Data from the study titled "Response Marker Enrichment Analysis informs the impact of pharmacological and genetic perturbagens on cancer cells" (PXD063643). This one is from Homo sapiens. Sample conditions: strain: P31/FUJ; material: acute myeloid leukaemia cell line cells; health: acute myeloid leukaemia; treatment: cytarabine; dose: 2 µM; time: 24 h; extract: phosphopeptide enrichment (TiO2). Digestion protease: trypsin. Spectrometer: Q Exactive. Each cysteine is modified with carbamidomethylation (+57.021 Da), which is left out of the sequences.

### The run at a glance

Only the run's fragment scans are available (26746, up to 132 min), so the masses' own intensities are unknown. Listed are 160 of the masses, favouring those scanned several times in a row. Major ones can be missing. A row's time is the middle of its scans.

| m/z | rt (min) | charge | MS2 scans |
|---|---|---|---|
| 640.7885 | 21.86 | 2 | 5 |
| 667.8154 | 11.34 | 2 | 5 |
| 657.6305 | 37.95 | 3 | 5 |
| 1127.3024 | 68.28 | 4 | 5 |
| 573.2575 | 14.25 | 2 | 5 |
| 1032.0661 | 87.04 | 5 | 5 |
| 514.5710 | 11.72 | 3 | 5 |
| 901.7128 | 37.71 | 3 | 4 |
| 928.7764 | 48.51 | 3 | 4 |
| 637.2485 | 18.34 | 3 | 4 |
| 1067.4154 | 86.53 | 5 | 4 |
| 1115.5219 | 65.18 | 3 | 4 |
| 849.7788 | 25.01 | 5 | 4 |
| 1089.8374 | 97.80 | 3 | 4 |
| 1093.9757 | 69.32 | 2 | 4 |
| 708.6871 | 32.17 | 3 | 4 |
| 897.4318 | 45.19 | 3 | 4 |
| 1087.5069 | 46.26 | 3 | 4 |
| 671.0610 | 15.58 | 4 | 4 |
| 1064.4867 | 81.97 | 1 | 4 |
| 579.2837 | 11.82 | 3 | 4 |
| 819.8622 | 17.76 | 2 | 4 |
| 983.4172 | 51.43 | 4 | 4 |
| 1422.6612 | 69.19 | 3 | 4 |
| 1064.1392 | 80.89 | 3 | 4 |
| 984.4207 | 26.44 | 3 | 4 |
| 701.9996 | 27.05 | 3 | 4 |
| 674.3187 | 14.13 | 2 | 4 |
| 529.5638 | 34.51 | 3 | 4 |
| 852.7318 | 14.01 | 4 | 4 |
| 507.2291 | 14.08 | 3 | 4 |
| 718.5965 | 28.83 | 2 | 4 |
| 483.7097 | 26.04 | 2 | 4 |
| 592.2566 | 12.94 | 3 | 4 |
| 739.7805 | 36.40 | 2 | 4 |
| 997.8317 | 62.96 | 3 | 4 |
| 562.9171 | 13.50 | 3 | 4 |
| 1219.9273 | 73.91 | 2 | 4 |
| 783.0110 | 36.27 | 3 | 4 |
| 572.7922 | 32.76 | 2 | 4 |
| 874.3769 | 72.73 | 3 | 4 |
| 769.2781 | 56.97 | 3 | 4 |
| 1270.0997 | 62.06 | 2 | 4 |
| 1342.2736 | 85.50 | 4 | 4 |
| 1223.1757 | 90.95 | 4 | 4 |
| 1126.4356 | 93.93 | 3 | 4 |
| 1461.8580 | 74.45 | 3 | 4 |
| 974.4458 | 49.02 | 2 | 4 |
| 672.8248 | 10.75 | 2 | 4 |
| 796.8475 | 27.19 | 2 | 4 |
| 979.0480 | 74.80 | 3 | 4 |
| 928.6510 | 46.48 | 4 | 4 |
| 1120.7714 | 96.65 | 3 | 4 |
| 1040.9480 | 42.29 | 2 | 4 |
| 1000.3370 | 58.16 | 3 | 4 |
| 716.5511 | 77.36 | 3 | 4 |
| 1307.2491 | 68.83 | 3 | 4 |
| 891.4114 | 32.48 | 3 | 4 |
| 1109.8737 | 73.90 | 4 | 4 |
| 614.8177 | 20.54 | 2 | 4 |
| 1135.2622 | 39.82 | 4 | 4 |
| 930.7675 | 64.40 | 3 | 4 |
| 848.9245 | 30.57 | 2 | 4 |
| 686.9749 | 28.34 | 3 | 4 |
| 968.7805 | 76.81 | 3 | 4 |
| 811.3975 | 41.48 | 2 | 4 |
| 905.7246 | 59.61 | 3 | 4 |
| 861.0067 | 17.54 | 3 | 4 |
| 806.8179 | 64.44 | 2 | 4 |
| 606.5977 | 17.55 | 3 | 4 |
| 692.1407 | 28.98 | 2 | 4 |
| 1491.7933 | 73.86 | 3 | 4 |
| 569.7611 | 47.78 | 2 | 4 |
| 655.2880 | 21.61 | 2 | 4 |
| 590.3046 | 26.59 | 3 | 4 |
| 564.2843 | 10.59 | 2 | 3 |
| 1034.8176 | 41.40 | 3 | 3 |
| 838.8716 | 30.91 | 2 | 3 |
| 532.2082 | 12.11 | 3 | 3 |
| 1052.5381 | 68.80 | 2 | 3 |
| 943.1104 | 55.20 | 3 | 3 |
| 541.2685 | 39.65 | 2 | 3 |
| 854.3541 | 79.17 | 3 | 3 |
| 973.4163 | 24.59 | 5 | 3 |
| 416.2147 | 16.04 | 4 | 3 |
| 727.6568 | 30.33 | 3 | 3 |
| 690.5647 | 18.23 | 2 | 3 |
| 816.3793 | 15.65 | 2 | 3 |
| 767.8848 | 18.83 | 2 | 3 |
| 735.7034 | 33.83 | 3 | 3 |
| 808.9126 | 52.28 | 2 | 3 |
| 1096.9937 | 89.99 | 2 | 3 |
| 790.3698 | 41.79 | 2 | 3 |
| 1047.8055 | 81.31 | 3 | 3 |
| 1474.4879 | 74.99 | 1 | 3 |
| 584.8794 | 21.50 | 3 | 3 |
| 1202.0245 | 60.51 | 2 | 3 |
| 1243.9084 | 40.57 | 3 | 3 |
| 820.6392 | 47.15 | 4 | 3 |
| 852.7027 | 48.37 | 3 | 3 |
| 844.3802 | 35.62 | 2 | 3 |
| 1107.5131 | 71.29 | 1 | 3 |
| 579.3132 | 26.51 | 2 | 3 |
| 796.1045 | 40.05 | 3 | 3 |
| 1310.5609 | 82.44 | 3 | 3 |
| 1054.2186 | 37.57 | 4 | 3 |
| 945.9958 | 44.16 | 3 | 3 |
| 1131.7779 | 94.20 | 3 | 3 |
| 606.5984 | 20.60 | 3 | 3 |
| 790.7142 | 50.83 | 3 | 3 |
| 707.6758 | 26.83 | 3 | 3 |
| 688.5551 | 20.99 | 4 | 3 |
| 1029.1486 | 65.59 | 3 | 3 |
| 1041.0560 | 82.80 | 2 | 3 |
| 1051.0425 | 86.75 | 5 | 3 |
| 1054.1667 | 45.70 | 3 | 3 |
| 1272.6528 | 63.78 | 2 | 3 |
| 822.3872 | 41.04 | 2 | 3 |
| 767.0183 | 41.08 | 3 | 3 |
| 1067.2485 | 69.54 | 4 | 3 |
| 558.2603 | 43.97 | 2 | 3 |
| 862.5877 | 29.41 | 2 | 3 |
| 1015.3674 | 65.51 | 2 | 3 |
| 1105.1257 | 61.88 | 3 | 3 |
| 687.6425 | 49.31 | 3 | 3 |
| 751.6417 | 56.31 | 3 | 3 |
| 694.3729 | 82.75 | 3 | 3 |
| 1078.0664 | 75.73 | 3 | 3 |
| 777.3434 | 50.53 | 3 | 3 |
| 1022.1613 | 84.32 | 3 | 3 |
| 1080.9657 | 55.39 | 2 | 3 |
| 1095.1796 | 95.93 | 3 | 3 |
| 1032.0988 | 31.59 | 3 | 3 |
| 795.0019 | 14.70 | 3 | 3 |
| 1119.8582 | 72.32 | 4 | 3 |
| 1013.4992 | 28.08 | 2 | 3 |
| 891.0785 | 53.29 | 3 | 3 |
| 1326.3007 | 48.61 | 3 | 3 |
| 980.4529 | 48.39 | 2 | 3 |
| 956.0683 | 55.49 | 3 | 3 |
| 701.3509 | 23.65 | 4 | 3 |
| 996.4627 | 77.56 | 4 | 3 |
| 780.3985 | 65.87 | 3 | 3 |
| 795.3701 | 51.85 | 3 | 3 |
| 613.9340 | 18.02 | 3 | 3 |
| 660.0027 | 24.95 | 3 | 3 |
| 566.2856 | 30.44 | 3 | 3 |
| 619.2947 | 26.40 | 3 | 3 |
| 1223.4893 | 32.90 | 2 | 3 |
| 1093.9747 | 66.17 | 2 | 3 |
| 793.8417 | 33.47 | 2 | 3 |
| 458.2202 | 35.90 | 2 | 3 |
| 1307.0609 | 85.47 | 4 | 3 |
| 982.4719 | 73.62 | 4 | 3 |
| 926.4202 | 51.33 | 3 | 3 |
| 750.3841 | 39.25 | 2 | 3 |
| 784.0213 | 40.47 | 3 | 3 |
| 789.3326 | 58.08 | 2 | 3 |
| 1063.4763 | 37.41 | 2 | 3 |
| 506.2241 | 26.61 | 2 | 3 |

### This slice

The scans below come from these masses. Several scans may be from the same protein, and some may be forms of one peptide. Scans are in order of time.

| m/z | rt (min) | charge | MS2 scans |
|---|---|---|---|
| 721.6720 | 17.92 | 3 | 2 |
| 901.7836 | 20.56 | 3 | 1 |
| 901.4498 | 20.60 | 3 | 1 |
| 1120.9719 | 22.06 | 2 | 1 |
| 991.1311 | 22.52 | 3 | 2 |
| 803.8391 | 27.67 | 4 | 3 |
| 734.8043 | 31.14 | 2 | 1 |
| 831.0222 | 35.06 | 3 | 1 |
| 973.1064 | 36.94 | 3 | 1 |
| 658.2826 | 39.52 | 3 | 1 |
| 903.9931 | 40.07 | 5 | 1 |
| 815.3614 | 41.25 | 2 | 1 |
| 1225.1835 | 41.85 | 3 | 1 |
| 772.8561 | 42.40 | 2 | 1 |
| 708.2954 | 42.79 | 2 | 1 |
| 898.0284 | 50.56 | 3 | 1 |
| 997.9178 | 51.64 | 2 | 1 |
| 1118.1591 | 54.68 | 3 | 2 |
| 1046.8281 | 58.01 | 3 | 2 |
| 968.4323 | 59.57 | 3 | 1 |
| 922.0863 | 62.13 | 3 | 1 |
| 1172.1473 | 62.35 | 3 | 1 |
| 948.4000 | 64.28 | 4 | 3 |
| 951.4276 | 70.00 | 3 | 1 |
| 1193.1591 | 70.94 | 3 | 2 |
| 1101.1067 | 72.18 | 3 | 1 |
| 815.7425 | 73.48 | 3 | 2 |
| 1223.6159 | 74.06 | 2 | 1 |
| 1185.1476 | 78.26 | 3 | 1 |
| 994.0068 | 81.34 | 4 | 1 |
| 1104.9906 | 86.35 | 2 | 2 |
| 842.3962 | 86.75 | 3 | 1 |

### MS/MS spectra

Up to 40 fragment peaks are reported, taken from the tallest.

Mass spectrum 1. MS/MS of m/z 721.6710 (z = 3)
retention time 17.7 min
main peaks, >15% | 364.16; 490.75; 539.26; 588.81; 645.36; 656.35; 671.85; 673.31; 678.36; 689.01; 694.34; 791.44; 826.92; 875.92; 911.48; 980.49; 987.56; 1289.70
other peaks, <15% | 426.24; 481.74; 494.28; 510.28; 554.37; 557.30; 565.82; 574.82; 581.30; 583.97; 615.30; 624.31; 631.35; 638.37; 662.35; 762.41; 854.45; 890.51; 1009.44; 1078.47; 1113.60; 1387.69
Annotation: y5 at 581.30; y6 at 678.36; y7 at 791.44; y8 at 890.51; y9 at 987.56; y9 2+ at 494.28; b9 at 1009.44; y4-H2O at 426.24; y11-H3PO4 at 1113.60; y11-H3PO4 2+ at 557.30; b5-H3PO4 at 510.28; b6-H3PO4 at 638.37; b8-H3PO4 at 854.45; b9-H3PO4 at 911.48; b10-H3PO4 at 1078.47; b13-H3PO4 at 1387.69; b13-H3PO4 2+ at 694.34; b16-H3PO4 2+ at 875.92; p-H3PO4 3+ at 689.01
Peptide matches:
#1 VRANS(+79.97)KSEGS(+79.97)PVLPHEPAK | 75%
#2 VRANSKS(+79.97)EGS(+79.97)PVLPHEPAK | 25%

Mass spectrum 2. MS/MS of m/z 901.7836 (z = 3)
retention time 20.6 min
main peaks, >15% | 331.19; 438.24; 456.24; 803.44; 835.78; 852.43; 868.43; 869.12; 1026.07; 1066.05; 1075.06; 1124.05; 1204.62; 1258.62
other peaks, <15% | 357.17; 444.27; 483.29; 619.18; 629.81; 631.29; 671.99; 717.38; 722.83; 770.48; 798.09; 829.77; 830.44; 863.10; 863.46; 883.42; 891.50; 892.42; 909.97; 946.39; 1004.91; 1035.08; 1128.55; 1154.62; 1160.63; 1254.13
Annotation: y7 at 770.48; y11 at 1258.62; y11 2+ at 629.81; y20 2+ at 1124.05; y24 3+ at 868.43; b5 at 456.24; y11-H3PO4 at 1160.63; y20-H3PO4 2+ at 1075.06; y23-H3PO4 2+ at 1204.62; b5-H2O at 438.24; internal-PSLGK at 483.29
Peptide matches:
#1 VPTSAPSLGKPNKS(+79.97)PHSS(+79.97)PTKLPSK at M+1 | 45%
#2 VPTSAPSLGKPNKS(+79.97)PHS(+79.97)SPTKLPSK at M+1 | 10%

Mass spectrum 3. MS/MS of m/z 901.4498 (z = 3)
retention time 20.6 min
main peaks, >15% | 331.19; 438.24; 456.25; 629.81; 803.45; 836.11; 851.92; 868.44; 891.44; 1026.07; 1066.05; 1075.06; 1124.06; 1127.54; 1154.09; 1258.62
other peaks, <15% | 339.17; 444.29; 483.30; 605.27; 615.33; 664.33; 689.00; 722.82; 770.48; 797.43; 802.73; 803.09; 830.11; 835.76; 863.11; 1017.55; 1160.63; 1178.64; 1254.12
Annotation: y4 at 444.29; y7 at 770.48; y11 at 1258.62; y11 2+ at 629.81; y20 2+ at 1124.06; b5 at 456.25; y11-H3PO4 at 1160.63; y12-H3PO4 2+ at 664.33; y20-H3PO4 2+ at 1075.06; y22-H3PO4 2+ at 1154.09; b5-H2O at 438.24
Peptide matches:
#1 VPTSAPSLGKPNKS(+79.97)PHSS(+79.97)PTKLPSK | 55%
#2 VPTSAPSLGKPNKS(+79.97)PHS(+79.97)SPTKLPSK | 20%

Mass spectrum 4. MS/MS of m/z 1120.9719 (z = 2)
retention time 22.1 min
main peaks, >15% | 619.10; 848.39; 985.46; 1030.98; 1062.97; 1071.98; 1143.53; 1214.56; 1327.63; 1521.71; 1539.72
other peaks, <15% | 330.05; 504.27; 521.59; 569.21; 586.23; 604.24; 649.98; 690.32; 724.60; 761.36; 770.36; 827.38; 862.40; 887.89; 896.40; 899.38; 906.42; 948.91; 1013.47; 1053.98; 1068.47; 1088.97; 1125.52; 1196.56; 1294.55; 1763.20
Annotation: y4 at 504.27; y6 at 690.32; y7 at 761.36; y8 at 848.39; y9 at 985.46; y11 at 1143.53; y12 at 1214.56; y13 at 1327.63; y15 at 1539.72; y15 2+ at 770.36; y16 2+ at 827.38; y10-H2O at 1068.47; y11-H2O at 1125.52; y12-H2O at 1196.56; y15-H2O at 1521.71; y19-H3PO4 2+ at 948.91; b6-H3PO4 at 604.24; p-H3PO4 2+ at 1071.98; p-CH4SO 2+ at 1088.97
Peptide matches:
#1 VM(+15.99)SSS(+79.97)NPDLAGTHSAADEEVK | 35%
#2 VM(+15.99)S(+79.97)SSNPDLAGTHSAADEEVK | 35%
#3 VM(+15.99)SS(+79.97)SNPDLAGTHSAADEEVK | 30%

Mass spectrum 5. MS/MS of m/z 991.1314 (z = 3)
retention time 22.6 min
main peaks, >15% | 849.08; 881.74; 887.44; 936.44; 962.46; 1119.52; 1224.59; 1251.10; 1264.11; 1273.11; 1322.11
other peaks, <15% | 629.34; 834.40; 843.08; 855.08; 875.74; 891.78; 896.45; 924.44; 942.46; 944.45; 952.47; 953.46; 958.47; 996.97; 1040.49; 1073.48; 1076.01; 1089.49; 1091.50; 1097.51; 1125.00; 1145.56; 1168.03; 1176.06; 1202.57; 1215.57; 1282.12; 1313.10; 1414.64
Annotation: y11 at 1091.50; y14 at 1414.64; y18 2+ at 962.46; y20 2+ at 1089.49; y21 2+ at 1125.00; y25 2+ at 1322.11; y25 3+ at 881.74; y26 3+ at 924.44; y11-H2O at 1073.48; y18-H2O 2+ at 953.46; y19-H3PO4 2+ at 996.97; y20-H3PO4 2+ at 1040.49; y21-H3PO4 2+ at 1076.01; y22-H3PO4 2+ at 1119.52; y23-H3PO4 2+ at 1176.06; y24-H3PO4 2+ at 1224.59; y25-H3PO4 2+ at 1273.11; y25-H2O 2+ at 1313.10; p-H3PO4 3+ at 958.47
Peptide matches:
#1 AEKPPLSASS(+79.97)PQQRPPEPETGESAGTSR | 85%

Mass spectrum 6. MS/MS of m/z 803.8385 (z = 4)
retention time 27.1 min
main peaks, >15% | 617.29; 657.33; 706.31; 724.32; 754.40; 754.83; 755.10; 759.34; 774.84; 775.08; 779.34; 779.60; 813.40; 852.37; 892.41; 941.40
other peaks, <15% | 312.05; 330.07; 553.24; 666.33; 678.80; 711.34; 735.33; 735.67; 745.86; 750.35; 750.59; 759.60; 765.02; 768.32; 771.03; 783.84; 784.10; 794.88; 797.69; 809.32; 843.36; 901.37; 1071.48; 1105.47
Annotation: y6 at 813.40; y10 2+ at 706.31; y14 2+ at 941.40; b6 at 724.32; b12 2+ at 779.34; b14 2+ at 901.37; y10-H3PO4 2+ at 657.33; y11-H2O 2+ at 754.83; y14-H3PO4 2+ at 892.41; b10-H3PO4 2+ at 617.29; b13-H3PO4 2+ at 794.88; b14-H3PO4 2+ at 852.37
Peptide matches:
#1 RPPEEDFRHS(+79.97)PEEDFRQS(+79.97)PQEHFR | 90%

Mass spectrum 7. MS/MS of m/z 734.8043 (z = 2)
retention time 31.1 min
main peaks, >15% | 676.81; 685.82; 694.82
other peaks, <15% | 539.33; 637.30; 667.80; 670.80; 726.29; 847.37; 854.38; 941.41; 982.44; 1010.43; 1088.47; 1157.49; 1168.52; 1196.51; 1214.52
Annotation: y6 at 854.38; y7 at 941.41; y8 at 1088.47; y9-H3PO4 at 1157.49; y10-H3PO4 at 1214.52; b8-H3PO4 at 847.37; b9-H3PO4 at 1010.43; b10-H3PO4 at 1196.51; p-H3PO4 2+ at 685.82; p-NH3 2+ at 726.29
Peptide matches:
#1 RGS(+79.97)FSSENYWR | 98%

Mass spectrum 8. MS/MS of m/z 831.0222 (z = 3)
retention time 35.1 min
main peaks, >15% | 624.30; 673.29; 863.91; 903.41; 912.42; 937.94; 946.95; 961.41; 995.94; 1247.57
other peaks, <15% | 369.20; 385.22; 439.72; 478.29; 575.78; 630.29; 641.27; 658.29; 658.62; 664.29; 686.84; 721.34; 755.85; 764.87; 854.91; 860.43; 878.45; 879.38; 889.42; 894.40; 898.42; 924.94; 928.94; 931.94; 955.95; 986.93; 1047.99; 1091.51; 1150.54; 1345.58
Annotation: y3 at 478.29; y7 at 878.45; y7 2+ at 439.72; y10 2+ at 630.29; y11 2+ at 686.84; y7-H2O at 860.43; y12-H3PO4 2+ at 721.34; y13-H3PO4 2+ at 764.87; y15-H3PO4 2+ at 863.91; y17-H3PO4 2+ at 995.94
Peptide matches:
#1 LSTTPS(+79.97)PTSS(+79.97)LHEDGVEDFRR | 55%
#2 LSTT(+79.97)PSPTSS(+79.97)LHEDGVEDFRR | 15%
#3 LS(+79.97)TTPSPTSS(+79.97)LHEDGVEDFRR | 5%

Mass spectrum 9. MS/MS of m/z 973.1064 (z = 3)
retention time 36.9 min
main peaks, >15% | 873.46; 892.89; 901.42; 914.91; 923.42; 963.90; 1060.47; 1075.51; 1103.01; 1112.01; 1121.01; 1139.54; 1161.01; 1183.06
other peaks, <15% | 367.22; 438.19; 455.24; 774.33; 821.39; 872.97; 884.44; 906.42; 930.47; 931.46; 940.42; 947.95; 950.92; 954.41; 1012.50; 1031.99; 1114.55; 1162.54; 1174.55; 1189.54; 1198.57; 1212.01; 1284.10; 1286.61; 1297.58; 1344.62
Annotation: y7 at 884.44; y17 2+ at 1031.99; y18 2+ at 1075.51; y20 2+ at 1139.54; y21 2+ at 1183.06; y21-NH3 2+ at 1174.55
Peptide matches:
#1 TGS(+79.97)NISGASSDISLDEQYKHQLEETK | 35%
#2 T(+79.97)GSNISGASSDISLDEQYKHQLEETK | 25%

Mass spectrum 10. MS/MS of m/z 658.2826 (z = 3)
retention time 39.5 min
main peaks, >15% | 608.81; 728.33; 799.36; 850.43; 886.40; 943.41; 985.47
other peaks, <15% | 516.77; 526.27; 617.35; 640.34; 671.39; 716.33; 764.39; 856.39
Annotation: y4 at 526.27; y6 at 728.33; y7 at 799.36; y8 at 886.40; y9 at 985.47; y17 2+ at 943.41
Peptide matches:
#1 SSSMS(+79.97)SIDLVSASDDVHR | 20%
#2 SSSMSS(+79.97)IDLVSASDDVHR | 20%
#3 SSS(+79.97)MSSIDLVSASDDVHR | 20%
#4 SS(+79.97)SMSSIDLVSASDDVHR | 15%

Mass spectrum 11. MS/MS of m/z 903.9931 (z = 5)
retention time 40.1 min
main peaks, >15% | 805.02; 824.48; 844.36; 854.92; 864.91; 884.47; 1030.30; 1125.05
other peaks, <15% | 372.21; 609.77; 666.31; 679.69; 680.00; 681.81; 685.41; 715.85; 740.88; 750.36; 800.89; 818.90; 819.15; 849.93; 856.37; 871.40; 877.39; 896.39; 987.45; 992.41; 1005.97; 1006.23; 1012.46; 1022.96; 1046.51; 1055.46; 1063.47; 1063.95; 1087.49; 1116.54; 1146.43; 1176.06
Annotation: -
Peptide matches: unknown

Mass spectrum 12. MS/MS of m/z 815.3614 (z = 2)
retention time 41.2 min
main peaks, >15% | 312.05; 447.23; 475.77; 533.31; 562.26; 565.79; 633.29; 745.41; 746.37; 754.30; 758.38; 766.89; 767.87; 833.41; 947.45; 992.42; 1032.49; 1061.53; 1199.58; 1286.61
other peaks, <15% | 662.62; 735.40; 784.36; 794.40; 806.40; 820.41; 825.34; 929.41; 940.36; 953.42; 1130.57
Annotation: y4 at 447.23; y5 at 562.26; y6 at 633.29; y7 at 746.37; y8 at 833.41; y9 at 947.45; y11-NH3 2+ at 565.79; b13-H3PO4 at 1286.61
Peptide matches:
#1 DISS(+79.97)SLNSLADSNAR | 45%
#2 DISSS(+79.97)LNSLADSNAR | 35%
#3 DIS(+79.97)SSLNSLADSNAR | 20%

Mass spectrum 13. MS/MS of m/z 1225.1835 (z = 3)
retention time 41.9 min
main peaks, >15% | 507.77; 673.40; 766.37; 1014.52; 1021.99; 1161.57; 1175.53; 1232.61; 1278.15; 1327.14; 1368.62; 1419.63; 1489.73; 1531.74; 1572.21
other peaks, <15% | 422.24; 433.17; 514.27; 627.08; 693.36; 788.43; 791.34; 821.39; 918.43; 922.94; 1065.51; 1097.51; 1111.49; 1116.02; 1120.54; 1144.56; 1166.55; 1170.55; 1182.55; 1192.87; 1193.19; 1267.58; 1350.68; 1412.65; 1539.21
Annotation: y6 at 673.40; y7 at 788.43; y9 at 1014.52; y9 2+ at 507.77; y10 at 1161.57; y11 at 1232.61; y14 at 1531.74; y14 2+ at 766.37; y17 2+ at 922.94; y19 2+ at 1021.99; y20 2+ at 1065.51; y21 2+ at 1116.02; y22 2+ at 1166.55; y24 2+ at 1267.58; y26 2+ at 1368.62; y10-NH3 at 1144.56; y15-H2O 2+ at 821.39; b4-H2O at 433.17
Peptide matches:
#1 TDSFSS(+79.97)MTSDSDTTSPTGQQPSDAFPEDSSKVPR at M+1 | 30%
#2 TDSFS(+79.97)SMTSDSDTTSPTGQQPSDAFPEDSSKVPR at M+1 | 25%
#3 TDS(+79.97)FSSMTSDSDTTSPTGQQPSDAFPEDSSKVPR at M+1 | 20%
#4 T(+79.97)DSFSSMTSDSDTTSPTGQQPSDAFPEDSSKVPR at M+1 | 5%

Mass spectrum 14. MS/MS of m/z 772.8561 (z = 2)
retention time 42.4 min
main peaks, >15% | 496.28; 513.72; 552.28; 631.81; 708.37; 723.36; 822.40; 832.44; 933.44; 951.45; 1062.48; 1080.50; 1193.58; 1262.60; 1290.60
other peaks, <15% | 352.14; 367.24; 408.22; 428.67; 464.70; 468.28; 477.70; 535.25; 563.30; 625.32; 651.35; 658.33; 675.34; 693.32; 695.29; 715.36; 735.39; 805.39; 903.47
Annotation: y5 at 552.28; y6 at 651.35; y7 at 708.37; y8 at 822.40; y9 at 951.45; y10 at 1080.50; y11 at 1193.58; y5-NH3 at 535.25; y8-NH3 at 805.39; y9-H2O at 933.44; y10-H2O at 1062.48; y12-H3PO4 at 1262.60; y12-H3PO4 2+ at 631.81; b5-H3PO4 at 496.28; b6-H3PO4 at 625.32
Peptide matches:
#1 ALS(+79.97)LEENGVGSNFK | 99%

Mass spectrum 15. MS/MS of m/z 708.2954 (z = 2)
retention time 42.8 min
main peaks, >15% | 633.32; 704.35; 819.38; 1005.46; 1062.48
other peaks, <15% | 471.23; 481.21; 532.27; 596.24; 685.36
Annotation: y4 at 532.27; y5 at 633.32; y6 at 704.35; y7 at 819.38; y8 at 1005.46; y9 at 1062.48
Peptide matches:
#1 S(+79.97)SVGWDATEDLR | 50%
#2 SS(+79.97)VGWDATEDLR | 50%

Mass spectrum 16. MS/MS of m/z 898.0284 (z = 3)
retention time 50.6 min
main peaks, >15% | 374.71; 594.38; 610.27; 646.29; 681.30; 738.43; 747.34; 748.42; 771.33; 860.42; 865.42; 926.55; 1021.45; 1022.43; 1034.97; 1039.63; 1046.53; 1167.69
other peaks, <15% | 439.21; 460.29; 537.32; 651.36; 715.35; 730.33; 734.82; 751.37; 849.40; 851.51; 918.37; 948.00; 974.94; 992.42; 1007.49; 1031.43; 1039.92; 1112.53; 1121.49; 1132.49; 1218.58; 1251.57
Annotation: y5 at 537.32; y7 at 651.36; y8 at 748.42; y8 2+ at 374.71; b6 at 747.34; b7 at 860.42; b8 at 1007.49; b10 at 1251.57; b6-NH3 at 730.33
Peptide matches:
#1 QRPSYDIFEDS(+79.97)DDS(+79.97)EPGGPPAPR | 90%

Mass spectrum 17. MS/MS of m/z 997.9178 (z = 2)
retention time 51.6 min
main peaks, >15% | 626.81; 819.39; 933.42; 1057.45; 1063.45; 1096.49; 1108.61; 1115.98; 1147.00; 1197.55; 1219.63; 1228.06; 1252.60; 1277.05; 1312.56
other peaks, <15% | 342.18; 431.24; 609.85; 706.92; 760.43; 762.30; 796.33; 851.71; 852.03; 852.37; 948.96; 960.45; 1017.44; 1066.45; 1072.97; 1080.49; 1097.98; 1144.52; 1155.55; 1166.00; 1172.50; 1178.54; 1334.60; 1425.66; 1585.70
Annotation: -
Peptide matches: unidentified

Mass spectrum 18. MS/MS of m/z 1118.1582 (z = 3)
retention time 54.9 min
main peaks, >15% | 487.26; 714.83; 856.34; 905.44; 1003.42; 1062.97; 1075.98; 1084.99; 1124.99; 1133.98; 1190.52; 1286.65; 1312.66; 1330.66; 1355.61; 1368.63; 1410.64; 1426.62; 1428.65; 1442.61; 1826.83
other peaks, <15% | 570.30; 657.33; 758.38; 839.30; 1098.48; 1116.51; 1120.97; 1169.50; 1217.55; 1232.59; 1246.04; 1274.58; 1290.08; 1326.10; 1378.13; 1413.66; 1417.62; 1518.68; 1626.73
Annotation: y5 at 487.26; y8 at 856.34; y9 at 1003.42; y10 at 1116.51; y11 at 1217.55; y12 at 1274.58; y14 at 1428.65; y14 2+ at 714.83; y6-H3PO4 at 570.30; y8-H3PO4 at 758.38; y9-H3PO4 at 905.44; y14-H3PO4 at 1330.66; y14-H2O at 1410.64; b17-H3PO4 at 1826.83
Peptide matches:
#1 T(+79.97)VAISDAAQLPHDYCTTPGGTLFSTT(+79.97)PGGTR | 45%
#2 TVAIS(+79.97)DAAQLPHDYCTTPGGTLFSTT(+79.97)PGGTR | 30%

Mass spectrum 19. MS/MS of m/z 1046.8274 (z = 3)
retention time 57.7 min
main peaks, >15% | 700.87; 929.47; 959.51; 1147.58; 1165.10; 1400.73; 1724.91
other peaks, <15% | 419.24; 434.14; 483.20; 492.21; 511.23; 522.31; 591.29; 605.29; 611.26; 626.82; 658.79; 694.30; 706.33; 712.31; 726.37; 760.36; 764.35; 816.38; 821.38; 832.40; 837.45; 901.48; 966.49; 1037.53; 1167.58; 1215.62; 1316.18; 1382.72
Annotation: y5 at 591.29; y9 at 959.51; y11 at 1147.58; y14 at 1400.73; y14 2+ at 700.87; y17 at 1724.91; y22 2+ at 1165.10; y23 2+ at 1215.62; y14-H2O at 1382.72; b5-H3PO4 at 483.20; b6-H3PO4 at 611.26; b7-H3PO4 at 712.31; b12-H3PO4 2+ at 658.79; internal-PPCH at 492.21; internal-PPCHL at 605.29
Peptide matches:
#1 NS(+79.97)PMAQTPPCHLPNIPGVTSPGTLIEDSK | 90%

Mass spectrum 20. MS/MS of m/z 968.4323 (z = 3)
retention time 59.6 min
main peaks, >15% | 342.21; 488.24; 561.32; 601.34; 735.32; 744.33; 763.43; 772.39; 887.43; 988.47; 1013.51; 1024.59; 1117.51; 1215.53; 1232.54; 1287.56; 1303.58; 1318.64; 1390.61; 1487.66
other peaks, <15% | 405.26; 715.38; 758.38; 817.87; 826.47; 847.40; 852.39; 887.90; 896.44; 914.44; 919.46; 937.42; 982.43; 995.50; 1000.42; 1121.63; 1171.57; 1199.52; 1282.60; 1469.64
Annotation: y4 at 488.24; y5 at 601.34; y6 at 715.38; y7 at 772.39; y8 at 887.43; y9 at 988.47; y10 at 1117.51; y11 at 1232.54; y12 at 1303.58; y13 at 1390.61; y14 at 1487.66; y14 2+ at 744.33; y15 2+ at 817.87; y14-H2O at 1469.64; y14-H2O 2+ at 735.32; y17-H3PO4 2+ at 887.90; y18-H3PO4 2+ at 937.42; b9-H2O at 914.44; b10-H2O at 1013.51; b13-H3PO4 at 1318.64
Peptide matches:
#1 LLDLSDSTSVAS(+79.97)FPSADETDGNLPESR | 25%
#2 LLDLS(+79.97)DSTSVASFPSADETDGNLPESR | 20%
#3 LLDLSDS(+79.97)TSVASFPSADETDGNLPESR | 20%
#4 LLDLSDSTS(+79.97)VASFPSADETDGNLPESR | 20%

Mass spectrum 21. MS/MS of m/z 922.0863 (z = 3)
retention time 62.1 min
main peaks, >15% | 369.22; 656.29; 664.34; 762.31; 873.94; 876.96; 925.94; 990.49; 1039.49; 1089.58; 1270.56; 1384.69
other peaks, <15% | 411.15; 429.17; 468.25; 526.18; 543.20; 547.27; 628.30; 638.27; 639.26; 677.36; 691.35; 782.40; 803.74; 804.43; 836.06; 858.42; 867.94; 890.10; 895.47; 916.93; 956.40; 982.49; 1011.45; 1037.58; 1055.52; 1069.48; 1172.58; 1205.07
Annotation: y3 at 369.22; y6 at 762.31; y8 at 956.40; y9 at 1069.48; y11 at 1270.56; y16 2+ at 925.94; y17 2+ at 982.49; y18 2+ at 1039.49; y21 2+ at 1205.07; y6-H3PO4 at 664.34; y8-H3PO4 at 858.42; y11-H3PO4 at 1172.58; y16-H3PO4 2+ at 876.96; y16-H2O 2+ at 916.93; internal-PDSENI at 656.29
Peptide matches:
#1 EEPDSENIPQELLSNLGHPES(+79.97)PPR | 90%

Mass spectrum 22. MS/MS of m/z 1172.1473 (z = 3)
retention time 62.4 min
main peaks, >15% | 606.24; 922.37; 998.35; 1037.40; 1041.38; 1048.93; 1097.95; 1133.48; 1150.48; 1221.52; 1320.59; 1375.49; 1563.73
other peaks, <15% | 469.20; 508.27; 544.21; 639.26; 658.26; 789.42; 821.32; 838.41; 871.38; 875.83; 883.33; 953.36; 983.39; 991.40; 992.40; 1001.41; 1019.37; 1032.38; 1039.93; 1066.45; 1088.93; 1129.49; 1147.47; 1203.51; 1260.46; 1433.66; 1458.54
Annotation: y4 at 544.21; y5 at 658.26; y6 at 821.32; y7 at 922.37; y8 at 1037.40; y9 at 1150.48; y10 at 1221.52; y11 at 1320.59; y12 at 1433.66; b5 at 606.24; b8 at 871.38; b10 at 1129.49; b15 2+ at 875.83; b18 2+ at 1041.38; b19 2+ at 1097.95; b20 2+ at 1147.47; y8-H2O at 1019.37; y10-H2O at 1203.51; b5-H3PO4 at 508.27; b9-NH3 at 983.39; b18-H3PO4 2+ at 992.40; b18-H2O 2+ at 1032.38; b19-H3PO4 2+ at 1048.93; b19-H2O 2+ at 1088.93; internal-PPAEED at 639.26
Peptide matches:
#1 GRS(+79.97)PQPPAEEDEDDFDDTLVAIDTYNCDLH | 90%

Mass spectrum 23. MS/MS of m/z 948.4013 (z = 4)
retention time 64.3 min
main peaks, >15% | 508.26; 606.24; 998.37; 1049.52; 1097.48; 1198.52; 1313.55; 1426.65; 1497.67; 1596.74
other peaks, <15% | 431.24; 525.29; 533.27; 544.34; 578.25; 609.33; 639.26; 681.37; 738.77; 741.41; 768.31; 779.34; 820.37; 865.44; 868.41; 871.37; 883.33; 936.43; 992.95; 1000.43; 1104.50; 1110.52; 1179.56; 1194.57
Annotation: y3 at 431.24; y4 at 544.34; b5 at 606.24; b8 at 871.37; b9 at 1000.43; b5-H3PO4 at 508.26; a5 at 578.25
Peptide matches:
#1 GRS(+79.97)PQPPAEEDEDDFDDTLVAIDTYNCDLHFK at M+1 | 55%

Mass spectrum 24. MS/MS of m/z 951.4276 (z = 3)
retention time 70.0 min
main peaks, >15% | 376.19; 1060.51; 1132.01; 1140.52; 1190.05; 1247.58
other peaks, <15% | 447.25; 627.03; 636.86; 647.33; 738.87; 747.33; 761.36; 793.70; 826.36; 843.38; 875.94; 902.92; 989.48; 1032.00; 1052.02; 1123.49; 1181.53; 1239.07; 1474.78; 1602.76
Annotation: y5 at 647.33; y10 2+ at 636.86; y12 at 1474.78; y14 2+ at 875.94; y20 2+ at 1239.07; b3 at 376.19; y17-H3PO4 2+ at 1032.00; y18-H3PO4 2+ at 1060.51; y19-H3PO4 2+ at 1140.52; y20-H3PO4 2+ at 1190.05; y21-H3PO4 2+ at 1247.58
Peptide matches:
#1 LFDVCGS(+79.97)QDFESDLDRLKEEIEK | 90%

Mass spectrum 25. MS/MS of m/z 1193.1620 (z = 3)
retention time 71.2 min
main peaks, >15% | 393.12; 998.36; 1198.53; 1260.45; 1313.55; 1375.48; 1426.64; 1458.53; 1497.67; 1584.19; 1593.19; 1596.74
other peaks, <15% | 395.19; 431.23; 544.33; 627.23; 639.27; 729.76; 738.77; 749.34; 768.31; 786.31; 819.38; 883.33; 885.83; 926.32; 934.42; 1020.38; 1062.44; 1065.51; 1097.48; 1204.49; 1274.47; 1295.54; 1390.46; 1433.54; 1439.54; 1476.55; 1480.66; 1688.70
Annotation: y3 at 431.23; y4 at 544.33; y6 at 819.38; y7 at 934.42; y8 at 1097.48; y9-H2O at 1260.45; y10-H3PO4 at 1295.54; y10-H2O at 1375.48; y27-H3PO4 2+ at 1584.19; y28-NH3 2+ at 1688.70; b10-H2O at 1062.44; b13-H2O at 1439.54
Peptide matches:
#1 SPQPPAEEDEDDFDDTLVAIDT(+79.97)YN(+0.98)CDLHFK | 40%
#2 S(+79.97)PQPPAEEDEDDFDDTLVAIDTYNCDLHFK at M+1 | 20%

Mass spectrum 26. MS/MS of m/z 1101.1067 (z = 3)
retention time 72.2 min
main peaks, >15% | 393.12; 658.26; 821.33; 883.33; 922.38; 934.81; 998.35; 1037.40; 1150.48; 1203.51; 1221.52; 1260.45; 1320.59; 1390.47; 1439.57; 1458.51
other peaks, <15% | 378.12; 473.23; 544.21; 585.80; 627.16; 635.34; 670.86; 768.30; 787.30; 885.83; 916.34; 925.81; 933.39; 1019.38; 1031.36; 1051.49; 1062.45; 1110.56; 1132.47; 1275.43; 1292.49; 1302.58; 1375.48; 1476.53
Compared with scan 22, this peptide measures about 213.12 Da lighter. The peaks in common include scan 22's y4, y6, y7, y8, y9, y10 and y11. Moved by the same mass: that scan's b5 to 393.12 (b3 here), b8 to 658.26 (b6 here), b10 to 916.34 (b8 here).
Annotation: y4 at 544.21; y6 at 821.33; y7 at 922.38; y8 at 1037.40; y9 at 1150.48; y10 at 1221.52; y11 at 1320.59; b3 at 393.12; b6 at 658.26; b7 at 787.30; b8 at 916.34; b9 at 1031.36; b11 at 1275.43; b12 at 1390.47; y8-H2O at 1019.38; y9-H2O at 1132.47; y10-H2O at 1203.51; y11-H2O at 1302.58; b9-H3PO4 at 933.39; b10-H3PO4 at 1062.45; b12-H3PO4 at 1292.49; b13-H3PO4 at 1439.57
Peptide matches:
#1 S(+79.97)PQPPAEEDEDDFDDTLVAIDTYNCDLH | 99%

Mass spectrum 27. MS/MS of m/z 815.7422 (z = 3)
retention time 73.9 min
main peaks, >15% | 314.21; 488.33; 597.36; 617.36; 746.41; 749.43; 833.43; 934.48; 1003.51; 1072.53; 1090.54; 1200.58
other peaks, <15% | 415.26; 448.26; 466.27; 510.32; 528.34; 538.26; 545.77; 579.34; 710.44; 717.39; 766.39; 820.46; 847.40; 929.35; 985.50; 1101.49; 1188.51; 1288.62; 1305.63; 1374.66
Annotation: y4 at 488.33; y5 at 617.36; y6 at 746.41; y7 at 833.43; y8 at 934.48; y9 at 1101.49; y10 at 1188.51; b3 at 314.21; y9-H3PO4 at 1003.51; y10-H3PO4 at 1090.54; y10-H3PO4 2+ at 545.77; y12-H3PO4 at 1305.63; b6-H2O at 597.36; b7-H2O at 710.44
Peptide matches:
#1 SILTSLLLNSSQSS(+79.97)TSEETVLR | 85%

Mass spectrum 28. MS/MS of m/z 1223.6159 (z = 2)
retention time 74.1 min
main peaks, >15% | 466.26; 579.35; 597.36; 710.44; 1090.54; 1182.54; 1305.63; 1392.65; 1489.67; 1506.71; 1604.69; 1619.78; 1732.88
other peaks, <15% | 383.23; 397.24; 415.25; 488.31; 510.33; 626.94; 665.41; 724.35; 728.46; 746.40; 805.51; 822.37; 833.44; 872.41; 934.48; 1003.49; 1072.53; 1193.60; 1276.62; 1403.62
Annotation: y4 at 488.31; y6 at 746.40; y7 at 833.44; y8 at 934.48; y12 at 1403.62; y14 at 1604.69; b4 at 415.25; b7 at 728.46; y9-H3PO4 at 1003.49; y10-H3PO4 at 1090.54; y12-H3PO4 at 1305.63; y13-H3PO4 at 1392.65; y14-H3PO4 at 1506.71; y15-H3PO4 at 1619.78; y16-H3PO4 at 1732.88; b4-H2O at 397.24; b6-H2O at 597.36; b7-H2O at 710.44
Peptide matches:
#1 SILTSLLLNSSQSS(+79.97)TSEETVLR at M+1 | 55%
#2 SILTSLLLNSSQS(+79.97)STSEETVLR at M+1 | 35%

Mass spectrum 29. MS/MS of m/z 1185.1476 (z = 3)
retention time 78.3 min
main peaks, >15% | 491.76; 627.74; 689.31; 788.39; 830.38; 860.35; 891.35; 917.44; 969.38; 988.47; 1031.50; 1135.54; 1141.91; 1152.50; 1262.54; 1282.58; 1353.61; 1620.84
Annotation: y6 at 689.31; y7 at 788.39; y8 at 917.44; y9 at 988.47; y11 at 1282.58; y12 at 1353.61; p-H3PO4 3+ at 1152.50
Peptide matches:
#1 QQFHS(+79.97)KPVDS(+79.97)DSDDDPLEAFM(+15.99)AEVEDQAAR | 20%
#2 QQFHS(+79.97)KPVDSDS(+79.97)DDDPLEAFM(+15.99)AEVEDQAAR | 20%
#3 QQFHSKPVDS(+79.97)DS(+79.97)DDDPLEAFM(+15.99)AEVEDQAAR | 20%

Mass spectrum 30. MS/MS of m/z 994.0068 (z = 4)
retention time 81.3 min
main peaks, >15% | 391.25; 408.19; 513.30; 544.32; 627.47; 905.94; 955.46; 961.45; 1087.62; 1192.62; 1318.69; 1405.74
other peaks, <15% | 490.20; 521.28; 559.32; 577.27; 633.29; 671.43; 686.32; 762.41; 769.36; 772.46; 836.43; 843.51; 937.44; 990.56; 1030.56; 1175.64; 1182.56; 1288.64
Annotation: y6 at 671.43; y7 at 772.46; y8 at 843.51; y9 at 990.56; y10 at 1087.62; y10 2+ at 544.32; y13 at 1318.69; y14 at 1405.74; y24 2+ at 1192.62; b3 at 408.19; b4 at 521.28; internal-PPPVPA at 559.32
Peptide matches:
#1 YLMLPAPM(+15.99)LGSAETPPPVPAPGS(+79.97)PVSGSSPFATQVGVIR at M+1 | 40%
#2 YLMLPAPM(+15.99)LGSAET(+79.97)PPPVPAPGSPVSGSSPFATQVGVIR at M+1 | 35%
#3 YLMLPAPM(+15.99)LGS(+79.97)AETPPPVPAPGSPVSGSSPFATQVGVIR at M+1 | 15%

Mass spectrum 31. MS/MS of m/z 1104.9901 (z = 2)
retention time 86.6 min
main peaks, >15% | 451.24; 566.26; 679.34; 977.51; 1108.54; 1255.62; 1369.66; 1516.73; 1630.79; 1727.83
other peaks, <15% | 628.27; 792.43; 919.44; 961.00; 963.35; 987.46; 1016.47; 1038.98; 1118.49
Annotation: y3 at 451.24; y4 at 566.26; y5 at 679.34; y6 at 792.43; y8 at 977.51; y9 at 1108.54; y10 at 1255.62; y11 at 1369.66; y12 at 1516.73; y13 at 1630.79; y14 at 1727.83
Peptide matches:
#1 SNIS(+79.97)PNFNFMGQLLDFER | 80%
#2 S(+79.97)NISPNFNFMGQLLDFER | 20%

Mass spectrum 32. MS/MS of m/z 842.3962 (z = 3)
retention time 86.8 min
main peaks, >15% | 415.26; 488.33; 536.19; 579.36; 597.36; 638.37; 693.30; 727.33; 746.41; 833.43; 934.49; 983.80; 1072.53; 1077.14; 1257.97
Annotation: y4 at 488.33; y6 at 746.41; y8 at 934.49; b4 at 415.26; y12-H3PO4 2+ at 693.30; b6-H2O at 597.36
Peptide matches:
#1 SILTSLLLNSSQS(+79.97)S(+79.97)TSEETVLR | 25%
#2 SILTSLLLNSS(+79.97)QSS(+79.97)TSEETVLR | 15%
#3 SILTSLLLNSS(+79.97)QS(+79.97)STSEETVLR | 10%

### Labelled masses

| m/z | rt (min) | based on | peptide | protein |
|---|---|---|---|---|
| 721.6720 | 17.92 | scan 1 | VRANS(+79.97)KSEGS(+79.97)PVLPHEPAK (site uncertain) | TNIK |
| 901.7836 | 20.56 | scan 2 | VPTSAPSLGKPNKS(+79.97)PHSS(+79.97)PTKLPSK at M+1 (only a guess) | NCKAP5L, if the peptide is right |
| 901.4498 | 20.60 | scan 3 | VPTSAPSLGKPNKS(+79.97)PHSS(+79.97)PTKLPSK (uncertain) | NCKAP5L, if the peptide is right |
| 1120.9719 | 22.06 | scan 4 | VM(+15.99)SSS(+79.97)NPDLAGTHSAADEEVK (site uncertain) | DOCK8 |
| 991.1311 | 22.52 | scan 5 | AEKPPLSASS(+79.97)PQQRPPEPETGESAGTSR | TSC22D4 |
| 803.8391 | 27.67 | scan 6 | RPPEEDFRHS(+79.97)PEEDFRQS(+79.97)PQEHFR | RBM12B |
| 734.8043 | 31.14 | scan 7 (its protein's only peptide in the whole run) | RGS(+79.97)FSSENYWR | ALKBH5 (rests on one peptide) |
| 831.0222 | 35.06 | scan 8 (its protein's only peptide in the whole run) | LSTTPS(+79.97)PTSS(+79.97)LHEDGVEDFRR (uncertain) | TOX4, if the peptide is right (rests on one peptide) |
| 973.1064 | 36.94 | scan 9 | TGS(+79.97)NISGASSDISLDEQYKHQLEETK (only a guess) | OSBP, if the peptide is right |
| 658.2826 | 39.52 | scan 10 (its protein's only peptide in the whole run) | SSSMS(+79.97)SIDLVSASDDVHR (only a guess) | CERT1, if the peptide is right (rests on one peptide) |
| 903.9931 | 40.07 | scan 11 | no label | - |
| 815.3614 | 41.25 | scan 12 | DISS(+79.97)SLNSLADSNAR (site uncertain) | MTA2 |
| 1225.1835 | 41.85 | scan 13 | TDSFSS(+79.97)MTSDSDTTSPTGQQPSDAFPEDSSKVPR at M+1 (only a guess) | ARHGAP25, if the peptide is right |
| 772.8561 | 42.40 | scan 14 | ALS(+79.97)LEENGVGSNFK | DOCK8 |
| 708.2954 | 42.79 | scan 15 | S(+79.97)SVGWDATEDLR (site uncertain) | ARHGAP25 |
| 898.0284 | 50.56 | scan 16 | QRPSYDIFEDS(+79.97)DDS(+79.97)EPGGPPAPR | KMT2B |
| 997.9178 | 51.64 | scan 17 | no label | - |
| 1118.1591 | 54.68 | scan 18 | T(+79.97)VAISDAAQLPHDYCTTPGGTLFSTT(+79.97)PGGTR (only a guess) | EIF4EBP2, if the peptide is right |
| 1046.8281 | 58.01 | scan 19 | NS(+79.97)PMAQTPPCHLPNIPGVTSPGTLIEDSK | EIF4EBP2 |
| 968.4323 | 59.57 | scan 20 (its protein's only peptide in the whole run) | LLDLSDSTSVAS(+79.97)FPSADETDGNLPESR (site uncertain) | ROCK1 (rests on one peptide) |
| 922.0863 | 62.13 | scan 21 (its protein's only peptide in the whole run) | EEPDSENIPQELLSNLGHPES(+79.97)PPR | SKP2 (rests on one peptide) |
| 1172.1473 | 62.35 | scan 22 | GRS(+79.97)PQPPAEEDEDDFDDTLVAIDTYNCDLH | HNRNPUL1 |
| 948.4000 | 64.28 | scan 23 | GRS(+79.97)PQPPAEEDEDDFDDTLVAIDTYNCDLHFK at M+1 (uncertain) | HNRNPUL1, if the peptide is right |
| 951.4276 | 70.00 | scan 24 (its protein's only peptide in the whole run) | LFDVCGS(+79.97)QDFESDLDRLKEEIEK | RAD50 (rests on one peptide) |
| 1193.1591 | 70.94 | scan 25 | SPQPPAEEDEDDFDDTLVAIDT(+79.97)YN(+0.98)CDLHFK (only a guess) | HNRNPUL1, if the peptide is right |
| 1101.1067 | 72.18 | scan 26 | S(+79.97)PQPPAEEDEDDFDDTLVAIDTYNCDLH | HNRNPUL1 |
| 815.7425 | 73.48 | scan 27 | SILTSLLLNSSQSS(+79.97)TSEETVLR | TRIM24 |
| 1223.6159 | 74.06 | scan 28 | SILTSLLLNSSQSS(+79.97)TSEETVLR at M+1 (site uncertain) | TRIM24 |
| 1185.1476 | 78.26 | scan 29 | QQFHS(+79.97)KPVDS(+79.97)DSDDDPLEAFM(+15.99)AEVEDQAAR (only a guess) | DDX42, if the peptide is right |
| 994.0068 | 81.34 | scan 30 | YLMLPAPM(+15.99)LGSAETPPPVPAPGS(+79.97)PVSGSSPFATQVGVIR at M+1 (site uncertain) | TRIM24 |
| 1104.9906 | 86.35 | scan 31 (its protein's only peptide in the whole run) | SNIS(+79.97)PNFNFMGQLLDFER (site uncertain) | DUSP9 (or a close relative) (rests on one peptide) |
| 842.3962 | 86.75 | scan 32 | SILTSLLLNSSQS(+79.97)S(+79.97)TSEETVLR (only a guess) | TRIM24, if the peptide is right |

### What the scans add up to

- Scans 4 and 14: 2 peptides of Dedicator of cytokinesis protein 8 (DOCK8, Q8NF50). These scans cover residues 449-462 and 900-920 of its 2099 residues.
- Scans 22 and 26: 2 peptides of Heterogeneous nuclear ribonucleoprotein U-like protein 1 (HNRNPUL1, Q9BUJ2). These scans cover residues 192-221 of its 856 residues. Scans 23 and 25 may belong here too.
- Scans 27, 28 and 30: 2 peptides of Transcription intermediary factor 1-alpha (TRIM24, O15164). These scans cover residues 88-126 and 758-779 of its 1050 residues. Scan 32 may belong here too.